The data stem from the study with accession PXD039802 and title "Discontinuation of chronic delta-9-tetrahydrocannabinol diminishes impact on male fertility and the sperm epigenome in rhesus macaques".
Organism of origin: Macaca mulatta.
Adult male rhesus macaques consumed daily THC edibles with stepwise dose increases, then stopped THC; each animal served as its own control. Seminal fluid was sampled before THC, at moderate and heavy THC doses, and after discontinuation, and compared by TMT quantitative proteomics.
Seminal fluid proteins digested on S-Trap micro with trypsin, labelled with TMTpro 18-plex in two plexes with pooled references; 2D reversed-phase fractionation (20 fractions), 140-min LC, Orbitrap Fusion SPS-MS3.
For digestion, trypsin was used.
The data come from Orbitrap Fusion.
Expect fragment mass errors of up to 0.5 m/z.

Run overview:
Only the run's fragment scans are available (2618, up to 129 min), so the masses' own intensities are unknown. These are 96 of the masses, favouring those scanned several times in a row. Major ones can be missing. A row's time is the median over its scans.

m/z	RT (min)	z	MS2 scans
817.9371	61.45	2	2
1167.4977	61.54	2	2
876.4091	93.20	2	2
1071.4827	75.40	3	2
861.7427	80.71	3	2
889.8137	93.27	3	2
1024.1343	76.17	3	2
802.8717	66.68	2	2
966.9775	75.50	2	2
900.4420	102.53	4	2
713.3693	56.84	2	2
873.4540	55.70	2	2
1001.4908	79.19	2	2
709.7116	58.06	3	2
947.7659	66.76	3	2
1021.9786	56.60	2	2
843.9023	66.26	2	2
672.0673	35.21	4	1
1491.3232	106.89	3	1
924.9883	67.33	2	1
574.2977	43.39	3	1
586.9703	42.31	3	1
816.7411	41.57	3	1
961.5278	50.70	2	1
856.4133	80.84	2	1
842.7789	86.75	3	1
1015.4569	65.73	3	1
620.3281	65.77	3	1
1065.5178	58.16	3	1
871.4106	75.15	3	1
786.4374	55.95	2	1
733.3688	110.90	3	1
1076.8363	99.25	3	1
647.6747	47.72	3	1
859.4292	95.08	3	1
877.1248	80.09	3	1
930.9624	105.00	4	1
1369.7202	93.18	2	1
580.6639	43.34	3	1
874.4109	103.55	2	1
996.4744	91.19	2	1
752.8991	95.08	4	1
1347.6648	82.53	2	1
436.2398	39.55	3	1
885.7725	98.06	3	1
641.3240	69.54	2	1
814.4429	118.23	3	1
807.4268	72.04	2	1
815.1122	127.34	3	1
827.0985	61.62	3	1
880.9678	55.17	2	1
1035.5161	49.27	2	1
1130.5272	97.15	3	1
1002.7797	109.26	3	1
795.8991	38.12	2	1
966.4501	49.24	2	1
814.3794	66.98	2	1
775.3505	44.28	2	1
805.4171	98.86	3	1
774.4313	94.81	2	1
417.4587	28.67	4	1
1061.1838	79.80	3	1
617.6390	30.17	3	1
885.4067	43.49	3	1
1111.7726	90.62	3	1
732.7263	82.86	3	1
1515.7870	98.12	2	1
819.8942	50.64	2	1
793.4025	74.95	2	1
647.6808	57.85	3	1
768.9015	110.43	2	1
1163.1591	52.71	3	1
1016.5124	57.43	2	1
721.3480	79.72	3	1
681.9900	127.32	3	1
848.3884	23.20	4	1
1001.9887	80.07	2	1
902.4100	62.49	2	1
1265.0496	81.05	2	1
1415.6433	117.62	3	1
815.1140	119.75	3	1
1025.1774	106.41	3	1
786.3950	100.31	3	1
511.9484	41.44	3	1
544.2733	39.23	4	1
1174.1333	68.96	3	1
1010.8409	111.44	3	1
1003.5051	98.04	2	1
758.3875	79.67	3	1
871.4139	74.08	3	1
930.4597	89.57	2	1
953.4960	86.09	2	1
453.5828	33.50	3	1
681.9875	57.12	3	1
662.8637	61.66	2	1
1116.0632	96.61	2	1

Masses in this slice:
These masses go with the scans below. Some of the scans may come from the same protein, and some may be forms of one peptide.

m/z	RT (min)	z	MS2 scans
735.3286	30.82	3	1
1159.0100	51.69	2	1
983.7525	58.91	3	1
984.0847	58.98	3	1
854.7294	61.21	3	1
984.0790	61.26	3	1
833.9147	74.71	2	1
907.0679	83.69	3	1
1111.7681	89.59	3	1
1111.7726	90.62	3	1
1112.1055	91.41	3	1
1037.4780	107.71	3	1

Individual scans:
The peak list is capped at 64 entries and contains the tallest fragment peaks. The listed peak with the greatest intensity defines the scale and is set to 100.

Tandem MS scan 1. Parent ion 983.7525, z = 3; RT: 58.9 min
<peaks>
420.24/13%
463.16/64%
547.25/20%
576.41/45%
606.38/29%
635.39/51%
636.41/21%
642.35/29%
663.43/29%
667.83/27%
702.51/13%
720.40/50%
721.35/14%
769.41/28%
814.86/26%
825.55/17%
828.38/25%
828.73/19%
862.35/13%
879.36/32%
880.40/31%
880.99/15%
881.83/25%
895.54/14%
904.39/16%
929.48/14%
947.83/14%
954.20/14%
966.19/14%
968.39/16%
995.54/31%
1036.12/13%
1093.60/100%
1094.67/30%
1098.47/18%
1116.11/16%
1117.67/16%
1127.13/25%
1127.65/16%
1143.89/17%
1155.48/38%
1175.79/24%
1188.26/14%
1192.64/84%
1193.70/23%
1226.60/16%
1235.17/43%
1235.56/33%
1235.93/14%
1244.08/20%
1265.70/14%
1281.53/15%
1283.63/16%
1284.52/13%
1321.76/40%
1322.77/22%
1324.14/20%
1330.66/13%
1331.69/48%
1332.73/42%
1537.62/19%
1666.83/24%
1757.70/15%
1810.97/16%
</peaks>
Peaks accounted for: 463.16 (y3) | 576.41 (y4) | 663.43 (y5) | 720.40 (y6) | 880.40 (y7) | 995.54 (y8) | 1155.48 (y9) | 1283.63 (y10) | 642.35 (y10^2) | 814.86 (y13^2) | 1757.70 (y14) | 879.36 (y14^2) | 1265.70 (y22^2) | 420.24 (b1) | 606.38 (b3) | 1093.60 (b8) | 1192.64 (b9) | 1321.76 (b10) | 1537.62 (b12) | 769.41 (b12^2) | 1666.83 (b13) | 1143.89 (b18^2) | 1244.08 (b20^2) | 1324.14 (b21^2) | 862.35 (y7-H2O) | 1235.17 (b20-H2O^2) | 721.35 (y6 13C) | 1094.67 (b8 13C) | 1193.70 (b9 13C) | 1284.52 (y10 13C) | 1322.77 (b10 13C)
Proposed peptides:
  (tmtpro)-DSVC(cam)GNGVVEDTEQC(cam)DC(cam)GSLC(cam)QR (very high)

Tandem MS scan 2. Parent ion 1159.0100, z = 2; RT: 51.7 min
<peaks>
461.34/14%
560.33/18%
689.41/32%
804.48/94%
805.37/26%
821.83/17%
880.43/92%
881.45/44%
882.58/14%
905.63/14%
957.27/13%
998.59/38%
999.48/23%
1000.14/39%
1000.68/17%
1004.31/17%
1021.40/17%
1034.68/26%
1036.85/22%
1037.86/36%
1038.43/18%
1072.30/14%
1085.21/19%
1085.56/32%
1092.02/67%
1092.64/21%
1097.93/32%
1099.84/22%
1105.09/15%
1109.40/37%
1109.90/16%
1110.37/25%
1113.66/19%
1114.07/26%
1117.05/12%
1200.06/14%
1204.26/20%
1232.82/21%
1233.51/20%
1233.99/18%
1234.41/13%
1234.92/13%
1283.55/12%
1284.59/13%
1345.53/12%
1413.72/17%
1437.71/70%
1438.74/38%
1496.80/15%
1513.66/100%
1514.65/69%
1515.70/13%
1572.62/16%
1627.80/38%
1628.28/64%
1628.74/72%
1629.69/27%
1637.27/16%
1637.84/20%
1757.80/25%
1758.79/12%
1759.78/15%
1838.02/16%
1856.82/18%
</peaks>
Compared with scan 1, this peptide measures about 632.23 Da lighter. Recurring here: scan 1's y7, y10 and y14. Shifted by that mass: that scan's b8 to 461.34 (b2 here), b9 to 560.33 (b3 here), b10 to 689.41 (b4 here), b12 to 905.63 (b6 here), b13 to 1034.68 (b7 here).
Peaks accounted for: 880.43 (y7) | 1283.55 (y10) | 1513.66 (y12) | 1628.74 (y13) | 1757.80 (y14) | 1856.82 (y15) | 461.34 (b2) | 560.33 (b3) | 689.41 (b4) | 804.48 (b5) | 905.63 (b6) | 1034.68 (b7) | 1437.71 (b10) | 1637.84 (b12-NH3) | 805.37 (b5 13C) | 881.45 (y7 13C) | 1438.74 (b10 13C) | 1514.65 (y12 13C) | 1629.69 (y13 13C) | 1758.79 (y14 13C)
Proposed peptides:
  (tmtpro)-GVVEDTEQC(cam)DC(cam)GSLC(cam)QR (high)

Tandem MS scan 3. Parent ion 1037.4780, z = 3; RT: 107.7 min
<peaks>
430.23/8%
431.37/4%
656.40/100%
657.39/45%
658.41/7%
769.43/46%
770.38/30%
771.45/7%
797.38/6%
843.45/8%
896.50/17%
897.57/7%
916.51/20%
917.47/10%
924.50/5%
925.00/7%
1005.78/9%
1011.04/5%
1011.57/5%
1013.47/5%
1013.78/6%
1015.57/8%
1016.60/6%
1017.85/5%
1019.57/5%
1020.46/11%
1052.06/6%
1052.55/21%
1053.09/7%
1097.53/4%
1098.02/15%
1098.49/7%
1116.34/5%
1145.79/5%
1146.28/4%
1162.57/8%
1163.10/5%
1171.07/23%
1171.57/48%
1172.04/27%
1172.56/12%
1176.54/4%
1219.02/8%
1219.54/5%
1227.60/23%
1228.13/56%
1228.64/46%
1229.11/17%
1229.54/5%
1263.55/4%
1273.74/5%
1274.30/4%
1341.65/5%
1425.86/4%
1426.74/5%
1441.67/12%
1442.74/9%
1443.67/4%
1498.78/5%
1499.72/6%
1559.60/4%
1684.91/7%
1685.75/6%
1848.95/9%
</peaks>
Peaks accounted for: -
Proposed peptides: no peptide assigned

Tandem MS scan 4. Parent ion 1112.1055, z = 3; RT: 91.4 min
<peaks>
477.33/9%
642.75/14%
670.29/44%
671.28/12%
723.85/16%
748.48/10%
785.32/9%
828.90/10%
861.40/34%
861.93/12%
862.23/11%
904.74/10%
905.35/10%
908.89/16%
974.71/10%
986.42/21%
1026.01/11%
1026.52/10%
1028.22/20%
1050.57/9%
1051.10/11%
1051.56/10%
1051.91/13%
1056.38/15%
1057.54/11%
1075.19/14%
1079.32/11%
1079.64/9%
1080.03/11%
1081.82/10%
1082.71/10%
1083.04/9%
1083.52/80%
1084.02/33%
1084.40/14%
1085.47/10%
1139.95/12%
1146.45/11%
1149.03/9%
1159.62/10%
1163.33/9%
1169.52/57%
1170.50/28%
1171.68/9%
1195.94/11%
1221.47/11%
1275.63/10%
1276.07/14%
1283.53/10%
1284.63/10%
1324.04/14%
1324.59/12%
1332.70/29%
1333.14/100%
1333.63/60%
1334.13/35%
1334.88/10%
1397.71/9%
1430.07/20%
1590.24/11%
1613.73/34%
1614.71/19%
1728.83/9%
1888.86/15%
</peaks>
Peaks accounted for: 670.29 (y5) | 785.32 (y6) | 1056.38 (y8) | 1169.52 (y9) | 1397.71 (y11) | 1613.73 (y13) | 1728.83 (y14) | 1888.86 (y15) | 477.33 (b2) | 986.42 (b5) | 1146.45 (b6) | 1283.53 (b7) | 723.85 (b8^2) | 861.40 (b10^2) | 904.74 (b11^2) | 1026.01 (b13^2) | 1083.52 (b14^2) | 1139.95 (b15^2) | 1275.63 (b17^2) | 1333.14 (b18^2) | 1028.22 (b21^3) | 1324.04 (b18-H2O^2) | 642.75 (y10^2 or b7^2) | 671.28 (y5 13C) | 1057.54 (y8 13C) | 1170.50 (y9 13C) | 1614.71 (y13 13C)
Proposed peptides:
  (tmtpro)-GDWC(cam)YC(cam)HYC(cam)N(deam)SELDIRDDPC(cam)C(cam)SF (very high)

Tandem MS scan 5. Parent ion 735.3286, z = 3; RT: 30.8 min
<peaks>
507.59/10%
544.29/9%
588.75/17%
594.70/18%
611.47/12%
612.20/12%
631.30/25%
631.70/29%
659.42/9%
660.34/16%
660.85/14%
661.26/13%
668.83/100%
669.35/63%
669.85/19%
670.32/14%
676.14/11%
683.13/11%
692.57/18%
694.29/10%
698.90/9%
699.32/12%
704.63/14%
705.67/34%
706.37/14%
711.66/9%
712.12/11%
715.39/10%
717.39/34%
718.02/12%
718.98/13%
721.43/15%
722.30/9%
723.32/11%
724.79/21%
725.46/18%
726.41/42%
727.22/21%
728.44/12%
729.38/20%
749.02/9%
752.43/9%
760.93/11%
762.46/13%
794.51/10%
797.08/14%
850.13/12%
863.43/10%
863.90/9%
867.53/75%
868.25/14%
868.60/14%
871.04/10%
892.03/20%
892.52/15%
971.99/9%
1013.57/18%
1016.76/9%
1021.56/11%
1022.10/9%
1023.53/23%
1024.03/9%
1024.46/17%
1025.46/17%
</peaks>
Peaks accounted for: 611.47 (y2) | 725.46 (y3) | 668.83 (y8^2) | 726.41 (y9^2) | 850.13 (y11^2) | 752.43 (b4) | 867.53 (b5) | 1021.56 (b7) | 797.08 (b11^2)
Proposed peptides:
  (tmtpro)-AEC(cam)SDGPC(cam)C(cam)HNC(cam)K(tmtpro) at M+1 (moderate)
  (tmtpro)-AEC(cam)SDGPC(cam)C(cam)HN(deam)C(cam)K(tmtpro) (very low)

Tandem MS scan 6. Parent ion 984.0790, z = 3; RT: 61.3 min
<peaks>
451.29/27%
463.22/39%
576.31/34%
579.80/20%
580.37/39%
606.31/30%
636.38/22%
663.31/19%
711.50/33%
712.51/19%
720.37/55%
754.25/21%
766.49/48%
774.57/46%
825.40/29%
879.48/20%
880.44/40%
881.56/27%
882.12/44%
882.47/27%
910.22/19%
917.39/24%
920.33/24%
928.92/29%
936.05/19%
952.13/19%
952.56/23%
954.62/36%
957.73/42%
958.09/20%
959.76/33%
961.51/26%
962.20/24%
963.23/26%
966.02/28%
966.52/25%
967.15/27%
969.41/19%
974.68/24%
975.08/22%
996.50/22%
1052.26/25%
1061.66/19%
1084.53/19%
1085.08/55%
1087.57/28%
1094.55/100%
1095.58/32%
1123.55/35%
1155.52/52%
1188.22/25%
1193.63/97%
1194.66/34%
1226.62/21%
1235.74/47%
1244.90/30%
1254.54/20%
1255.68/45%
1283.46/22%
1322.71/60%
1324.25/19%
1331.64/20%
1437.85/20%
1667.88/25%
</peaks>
Against scan 1, the neutral mass is about 0.98 Da heavier. Shared peaks include that scan's y3, y4, y5, y6, y7, y9, y10 and y14^2.
Peaks accounted for: 463.22 (y3) | 576.31 (y4) | 663.31 (y5) | 720.37 (y6) | 880.44 (y7) | 1155.52 (y9) | 1283.46 (y10) | 879.48 (y14^2) | 928.92 (y15^2) | 606.31 (b3) | 766.49 (b4) | 1094.55 (b8) | 1193.63 (b9) | 1322.71 (b10) | 1667.88 (b13) | 1188.22 (b19^2) | 1244.90 (b20^2) | 825.40 (b13-H2O^2) | 1235.74 (b20-H2O^2) | 969.41 (b15-H2O^2 or y16-H2O^2) | 881.56 (y7 13C) | 1095.58 (b8 13C) | 1194.66 (b9 13C)
Proposed peptides:
  (tmtpro)-DSVC(cam)GN(deam)GVVEDTEQC(cam)DC(cam)GSLC(cam)QR (high)

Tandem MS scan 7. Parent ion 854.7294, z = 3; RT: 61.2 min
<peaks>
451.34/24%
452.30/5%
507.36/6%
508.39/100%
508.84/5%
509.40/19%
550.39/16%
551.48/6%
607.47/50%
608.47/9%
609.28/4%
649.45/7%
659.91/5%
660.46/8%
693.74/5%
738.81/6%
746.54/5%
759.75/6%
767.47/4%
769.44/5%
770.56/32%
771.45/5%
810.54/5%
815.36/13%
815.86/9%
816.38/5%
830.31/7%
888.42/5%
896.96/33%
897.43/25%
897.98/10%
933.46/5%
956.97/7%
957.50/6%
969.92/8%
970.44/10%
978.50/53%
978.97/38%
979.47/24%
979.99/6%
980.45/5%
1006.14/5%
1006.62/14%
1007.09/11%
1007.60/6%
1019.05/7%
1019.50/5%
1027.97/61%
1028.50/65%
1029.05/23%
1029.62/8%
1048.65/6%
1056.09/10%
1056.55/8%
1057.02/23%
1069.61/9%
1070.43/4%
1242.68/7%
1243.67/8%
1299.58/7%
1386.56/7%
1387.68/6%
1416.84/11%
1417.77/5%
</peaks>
Peaks accounted for: 451.34 (y1) | 508.39 (y2) | 607.47 (y3) | 770.56 (y4) | 1048.65 (y6) | 810.54 (b5) | 970.44 (b6) | 1069.61 (b7) | 1299.58 (b9) | 1386.56 (b10) | 693.74 (b10^2) | 815.36 (b12^2) | 896.96 (b13^2) | 978.50 (b14^2) | 1027.97 (b15^2) | 1056.55 (b16^2) | 1019.05 (b15-H2O^2) | 452.30 (y1 13C) | 608.47 (y3 13C) | 771.45 (y4 13C) | 1070.43 (b7 13C) | 1387.68 (b10 13C)
Proposed peptides:
  (tmtpro)-GC(cam)SSNC(cam)VDDSQDYYVGK(tmtpro) (very high)

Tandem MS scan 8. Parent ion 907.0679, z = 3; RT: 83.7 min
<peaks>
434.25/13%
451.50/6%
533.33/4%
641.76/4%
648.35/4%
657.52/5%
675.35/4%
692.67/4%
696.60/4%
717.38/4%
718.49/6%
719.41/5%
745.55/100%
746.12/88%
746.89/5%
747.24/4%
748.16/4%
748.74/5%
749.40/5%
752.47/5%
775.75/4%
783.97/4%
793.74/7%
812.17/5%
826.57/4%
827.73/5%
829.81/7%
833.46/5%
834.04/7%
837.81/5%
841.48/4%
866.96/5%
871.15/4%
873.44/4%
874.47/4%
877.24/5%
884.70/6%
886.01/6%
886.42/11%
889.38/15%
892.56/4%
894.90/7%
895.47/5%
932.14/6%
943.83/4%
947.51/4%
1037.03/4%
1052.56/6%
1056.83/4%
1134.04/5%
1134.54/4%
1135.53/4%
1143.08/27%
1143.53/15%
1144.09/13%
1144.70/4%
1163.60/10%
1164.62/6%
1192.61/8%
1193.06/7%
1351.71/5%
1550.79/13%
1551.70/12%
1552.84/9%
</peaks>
Peaks accounted for: 434.25 (y3) | 533.33 (y4) | 718.49 (y6) | 833.46 (y7) | 947.51 (y8) | 1163.60 (y10) | 675.35 (y11^2) | 834.04 (y14^2) | 892.56 (b6) | 1052.56 (b7) | 886.42 (b13^2) | 1143.08 (b18^2) | 1192.61 (b19^2) | 1134.04 (b18-H2O^2) | 1164.62 (y10 13C)
Proposed peptides:
  (tmtpro)-GSWGTVC(cam)DDSWDTNDANVVC(cam)R at M+1 (high)

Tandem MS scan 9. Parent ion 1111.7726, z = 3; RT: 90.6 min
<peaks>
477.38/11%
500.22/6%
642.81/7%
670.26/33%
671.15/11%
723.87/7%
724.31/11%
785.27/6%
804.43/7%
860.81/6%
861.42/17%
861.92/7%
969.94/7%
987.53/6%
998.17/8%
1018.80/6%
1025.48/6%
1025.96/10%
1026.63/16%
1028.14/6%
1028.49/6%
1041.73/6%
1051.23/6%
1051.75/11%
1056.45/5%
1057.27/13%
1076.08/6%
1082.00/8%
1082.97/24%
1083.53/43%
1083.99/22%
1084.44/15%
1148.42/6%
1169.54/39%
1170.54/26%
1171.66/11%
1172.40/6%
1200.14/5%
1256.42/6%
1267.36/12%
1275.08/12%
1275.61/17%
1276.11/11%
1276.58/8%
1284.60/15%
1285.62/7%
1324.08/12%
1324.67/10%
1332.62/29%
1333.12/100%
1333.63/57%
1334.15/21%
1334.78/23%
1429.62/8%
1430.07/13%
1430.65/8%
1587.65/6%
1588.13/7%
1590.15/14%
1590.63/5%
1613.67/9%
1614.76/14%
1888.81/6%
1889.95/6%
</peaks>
Against scan 4, this peptide measures about 1.00 Da lighter. Recurring here: that scan's b2, b8^2, y5, y6, y8, y9 and y13.
Peaks accounted for: 670.26 (y5) | 785.27 (y6) | 1056.45 (y8) | 1169.54 (y9) | 1284.60 (y10) | 1613.67 (y13) | 1256.42 (y19^2) | 477.38 (b2) | 723.87 (b8^2) | 860.81 (b10^2) | 1025.48 (b13^2) | 1082.97 (b14^2) | 1275.08 (b17^2) | 1332.62 (b18^2) | 671.15 (y5 13C) | 1170.54 (y9 13C) | 1285.62 (y10 13C)
Proposed peptides:
  (tmtpro)-GDWC(cam)YC(cam)HYC(cam)NSELDIRDDPC(cam)C(cam)SF (high)

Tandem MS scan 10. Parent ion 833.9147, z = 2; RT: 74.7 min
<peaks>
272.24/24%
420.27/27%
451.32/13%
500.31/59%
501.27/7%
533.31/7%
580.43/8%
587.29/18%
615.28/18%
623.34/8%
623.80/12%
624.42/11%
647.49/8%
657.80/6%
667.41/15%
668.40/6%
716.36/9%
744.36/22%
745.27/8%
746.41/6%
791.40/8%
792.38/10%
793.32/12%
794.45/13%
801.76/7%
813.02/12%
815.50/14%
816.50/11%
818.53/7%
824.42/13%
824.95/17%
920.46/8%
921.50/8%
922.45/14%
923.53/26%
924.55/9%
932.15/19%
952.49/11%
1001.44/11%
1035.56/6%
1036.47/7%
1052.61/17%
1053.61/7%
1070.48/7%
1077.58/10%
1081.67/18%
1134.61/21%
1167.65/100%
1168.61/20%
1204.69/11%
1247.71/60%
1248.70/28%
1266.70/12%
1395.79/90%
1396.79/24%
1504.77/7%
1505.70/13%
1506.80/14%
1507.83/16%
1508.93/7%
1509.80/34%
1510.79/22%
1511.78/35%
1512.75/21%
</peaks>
Peaks accounted for: 272.24 (y2) | 500.31 (y4) | 615.28 (y5) | 744.36 (y6) | 1077.58 (y9) | 1134.61 (y10) | 1247.71 (y11) | 624.42 (y11^2) | 420.27 (b1) | 533.31 (b2) | 647.49 (b4) | 794.45 (b5) | 923.53 (b6) | 1052.61 (b7) | 1167.65 (b8) | 1266.70 (b9) | 1395.79 (b10) | 1035.56 (b7-NH3) | 824.95 (p-H2O^2) | 501.27 (y4 13C) | 745.27 (y6 13C) | 924.55 (b6 13C) | 1053.61 (b7 13C) | 1168.61 (b8 13C) | 1396.79 (b10 13C)
Proposed peptides:
  (tmtpro)-DLGGFEEDVEPR (very high)

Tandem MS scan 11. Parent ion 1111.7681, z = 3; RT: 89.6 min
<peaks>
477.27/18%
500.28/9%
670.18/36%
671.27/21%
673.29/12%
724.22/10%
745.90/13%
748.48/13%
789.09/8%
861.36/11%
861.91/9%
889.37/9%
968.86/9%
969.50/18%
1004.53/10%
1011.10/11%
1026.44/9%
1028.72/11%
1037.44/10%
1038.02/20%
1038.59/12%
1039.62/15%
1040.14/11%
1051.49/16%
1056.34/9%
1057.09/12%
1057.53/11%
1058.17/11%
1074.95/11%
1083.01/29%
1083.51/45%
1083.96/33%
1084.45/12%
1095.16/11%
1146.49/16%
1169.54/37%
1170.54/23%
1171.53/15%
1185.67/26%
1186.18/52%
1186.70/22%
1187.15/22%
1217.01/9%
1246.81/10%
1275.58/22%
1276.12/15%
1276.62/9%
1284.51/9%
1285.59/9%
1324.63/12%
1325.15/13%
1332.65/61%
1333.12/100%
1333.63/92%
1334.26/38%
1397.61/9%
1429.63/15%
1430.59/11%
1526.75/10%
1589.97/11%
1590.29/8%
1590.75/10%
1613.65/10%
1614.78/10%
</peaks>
The same precursor as scan 9. The peaks in common include that scan's b2, b14^2, b18^2, y5, y8, y9, y10 and y13.
Peaks accounted for: 670.18 (y5) | 1056.34 (y8) | 1169.54 (y9) | 1284.51 (y10) | 1397.61 (y11) | 1526.75 (y12) | 1613.65 (y13) | 477.27 (b2) | 1146.49 (b6) | 968.86 (b12^2) | 1083.01 (b14^2) | 1332.65 (b18^2) | 1057.09 (b22^3) | 1170.54 (y9 13C) | 1285.59 (y10 13C) | 1614.78 (y13 13C)
Proposed peptides:
  (tmtpro)-GDWC(cam)YC(cam)HYC(cam)NSELDIRDDPC(cam)C(cam)SF (high)

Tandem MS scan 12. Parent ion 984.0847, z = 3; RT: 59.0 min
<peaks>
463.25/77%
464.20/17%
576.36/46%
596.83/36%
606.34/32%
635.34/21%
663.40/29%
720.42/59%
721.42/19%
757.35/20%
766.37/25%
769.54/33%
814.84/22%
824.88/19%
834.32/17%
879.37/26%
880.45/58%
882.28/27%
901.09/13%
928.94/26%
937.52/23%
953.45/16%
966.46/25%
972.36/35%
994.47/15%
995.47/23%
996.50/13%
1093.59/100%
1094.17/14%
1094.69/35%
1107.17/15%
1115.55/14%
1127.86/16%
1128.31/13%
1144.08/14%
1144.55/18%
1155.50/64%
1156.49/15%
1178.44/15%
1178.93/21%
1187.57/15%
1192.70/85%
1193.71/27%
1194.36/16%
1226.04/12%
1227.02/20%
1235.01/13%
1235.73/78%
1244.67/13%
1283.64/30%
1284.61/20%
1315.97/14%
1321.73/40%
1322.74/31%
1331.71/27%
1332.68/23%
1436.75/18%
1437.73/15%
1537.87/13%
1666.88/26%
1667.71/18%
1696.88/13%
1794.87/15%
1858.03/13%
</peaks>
Peaks accounted for: 463.25 (y3) | 576.36 (y4) | 663.40 (y5) | 720.42 (y6) | 880.45 (y7) | 995.47 (y8) | 1155.50 (y9) | 1283.64 (y10) | 757.35 (y12^2) | 814.84 (y13^2) | 879.37 (y14^2) | 928.94 (y15^2) | 606.34 (b3) | 766.37 (b4) | 937.52 (b6) | 994.47 (b7) | 1093.59 (b8) | 1192.70 (b9) | 596.83 (b9^2) | 1321.73 (b10) | 1436.75 (b11) | 1537.87 (b12) | 769.54 (b12^2) | 1666.88 (b13) | 834.32 (b13^2) | 1794.87 (b14) | 1115.55 (b17^2) | 1144.08 (b18^2) | 1187.57 (b19^2) | 464.20 (y3 13C) | 721.42 (y6 13C) | 996.50 (y8 13C) | 1156.49 (y9 13C) | 1193.71 (b9 13C) | 1284.61 (y10 13C) | 1322.74 (b10 13C) | 1437.73 (b11 13C) | 1667.71 (b13 13C)
Proposed peptides:
  (tmtpro)-DSVC(cam)GNGVVEDTEQC(cam)DC(cam)GSLC(cam)QR at M+1 (high)

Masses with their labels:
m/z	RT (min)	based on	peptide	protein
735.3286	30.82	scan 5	(tmtpro)-AEC(cam)SDGPC(cam)C(cam)HNC(cam)K(tmtpro) at M+1 (uncertain)	Uncharacterized protein (A0A1D5R6E7)
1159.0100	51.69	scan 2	(tmtpro)-GVVEDTEQC(cam)DC(cam)GSLC(cam)QR	Uncharacterized protein (A0A1D5R6E7)
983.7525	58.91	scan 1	(tmtpro)-DSVC(cam)GNGVVEDTEQC(cam)DC(cam)GSLC(cam)QR	Uncharacterized protein (A0A1D5R6E7)
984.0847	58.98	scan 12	(tmtpro)-DSVC(cam)GNGVVEDTEQC(cam)DC(cam)GSLC(cam)QR at M+1	Uncharacterized protein (A0A1D5R6E7)
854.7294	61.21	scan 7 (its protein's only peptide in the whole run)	(tmtpro)-GC(cam)SSNC(cam)VDDSQDYYVGK(tmtpro)	Snake toxin/toxin-like domain-containing protein (G7N071) (rests on one peptide)
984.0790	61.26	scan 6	(tmtpro)-DSVC(cam)GN(deam)GVVEDTEQC(cam)DC(cam)GSLC(cam)QR	Uncharacterized protein (A0A1D5R6E7)
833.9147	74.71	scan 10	(tmtpro)-DLGGFEEDVEPR	SDF4
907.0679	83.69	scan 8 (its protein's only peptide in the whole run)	(tmtpro)-GSWGTVC(cam)DDSWDTNDANVVC(cam)R at M+1	SRCR domain-containing protein (F7HB63) (rests on one peptide)
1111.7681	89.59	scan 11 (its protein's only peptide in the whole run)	(tmtpro)-GDWC(cam)YC(cam)HYC(cam)NSELDIRDDPC(cam)C(cam)SF	EDDM13 (rests on one peptide)
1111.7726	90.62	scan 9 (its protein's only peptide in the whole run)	(tmtpro)-GDWC(cam)YC(cam)HYC(cam)NSELDIRDDPC(cam)C(cam)SF	EDDM13 (rests on one peptide)
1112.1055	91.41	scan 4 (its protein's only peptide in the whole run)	(tmtpro)-GDWC(cam)YC(cam)HYC(cam)N(deam)SELDIRDDPC(cam)C(cam)SF	EDDM13 (rests on one peptide)
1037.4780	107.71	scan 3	not assigned	-

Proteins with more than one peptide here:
- Scans 1, 2, 5, 6 and 12: 3 peptides of Uncharacterized protein (LOC709999, A0A1D5R6E7). These scans cover residues 444-466 and 480-492 of its 831 residues.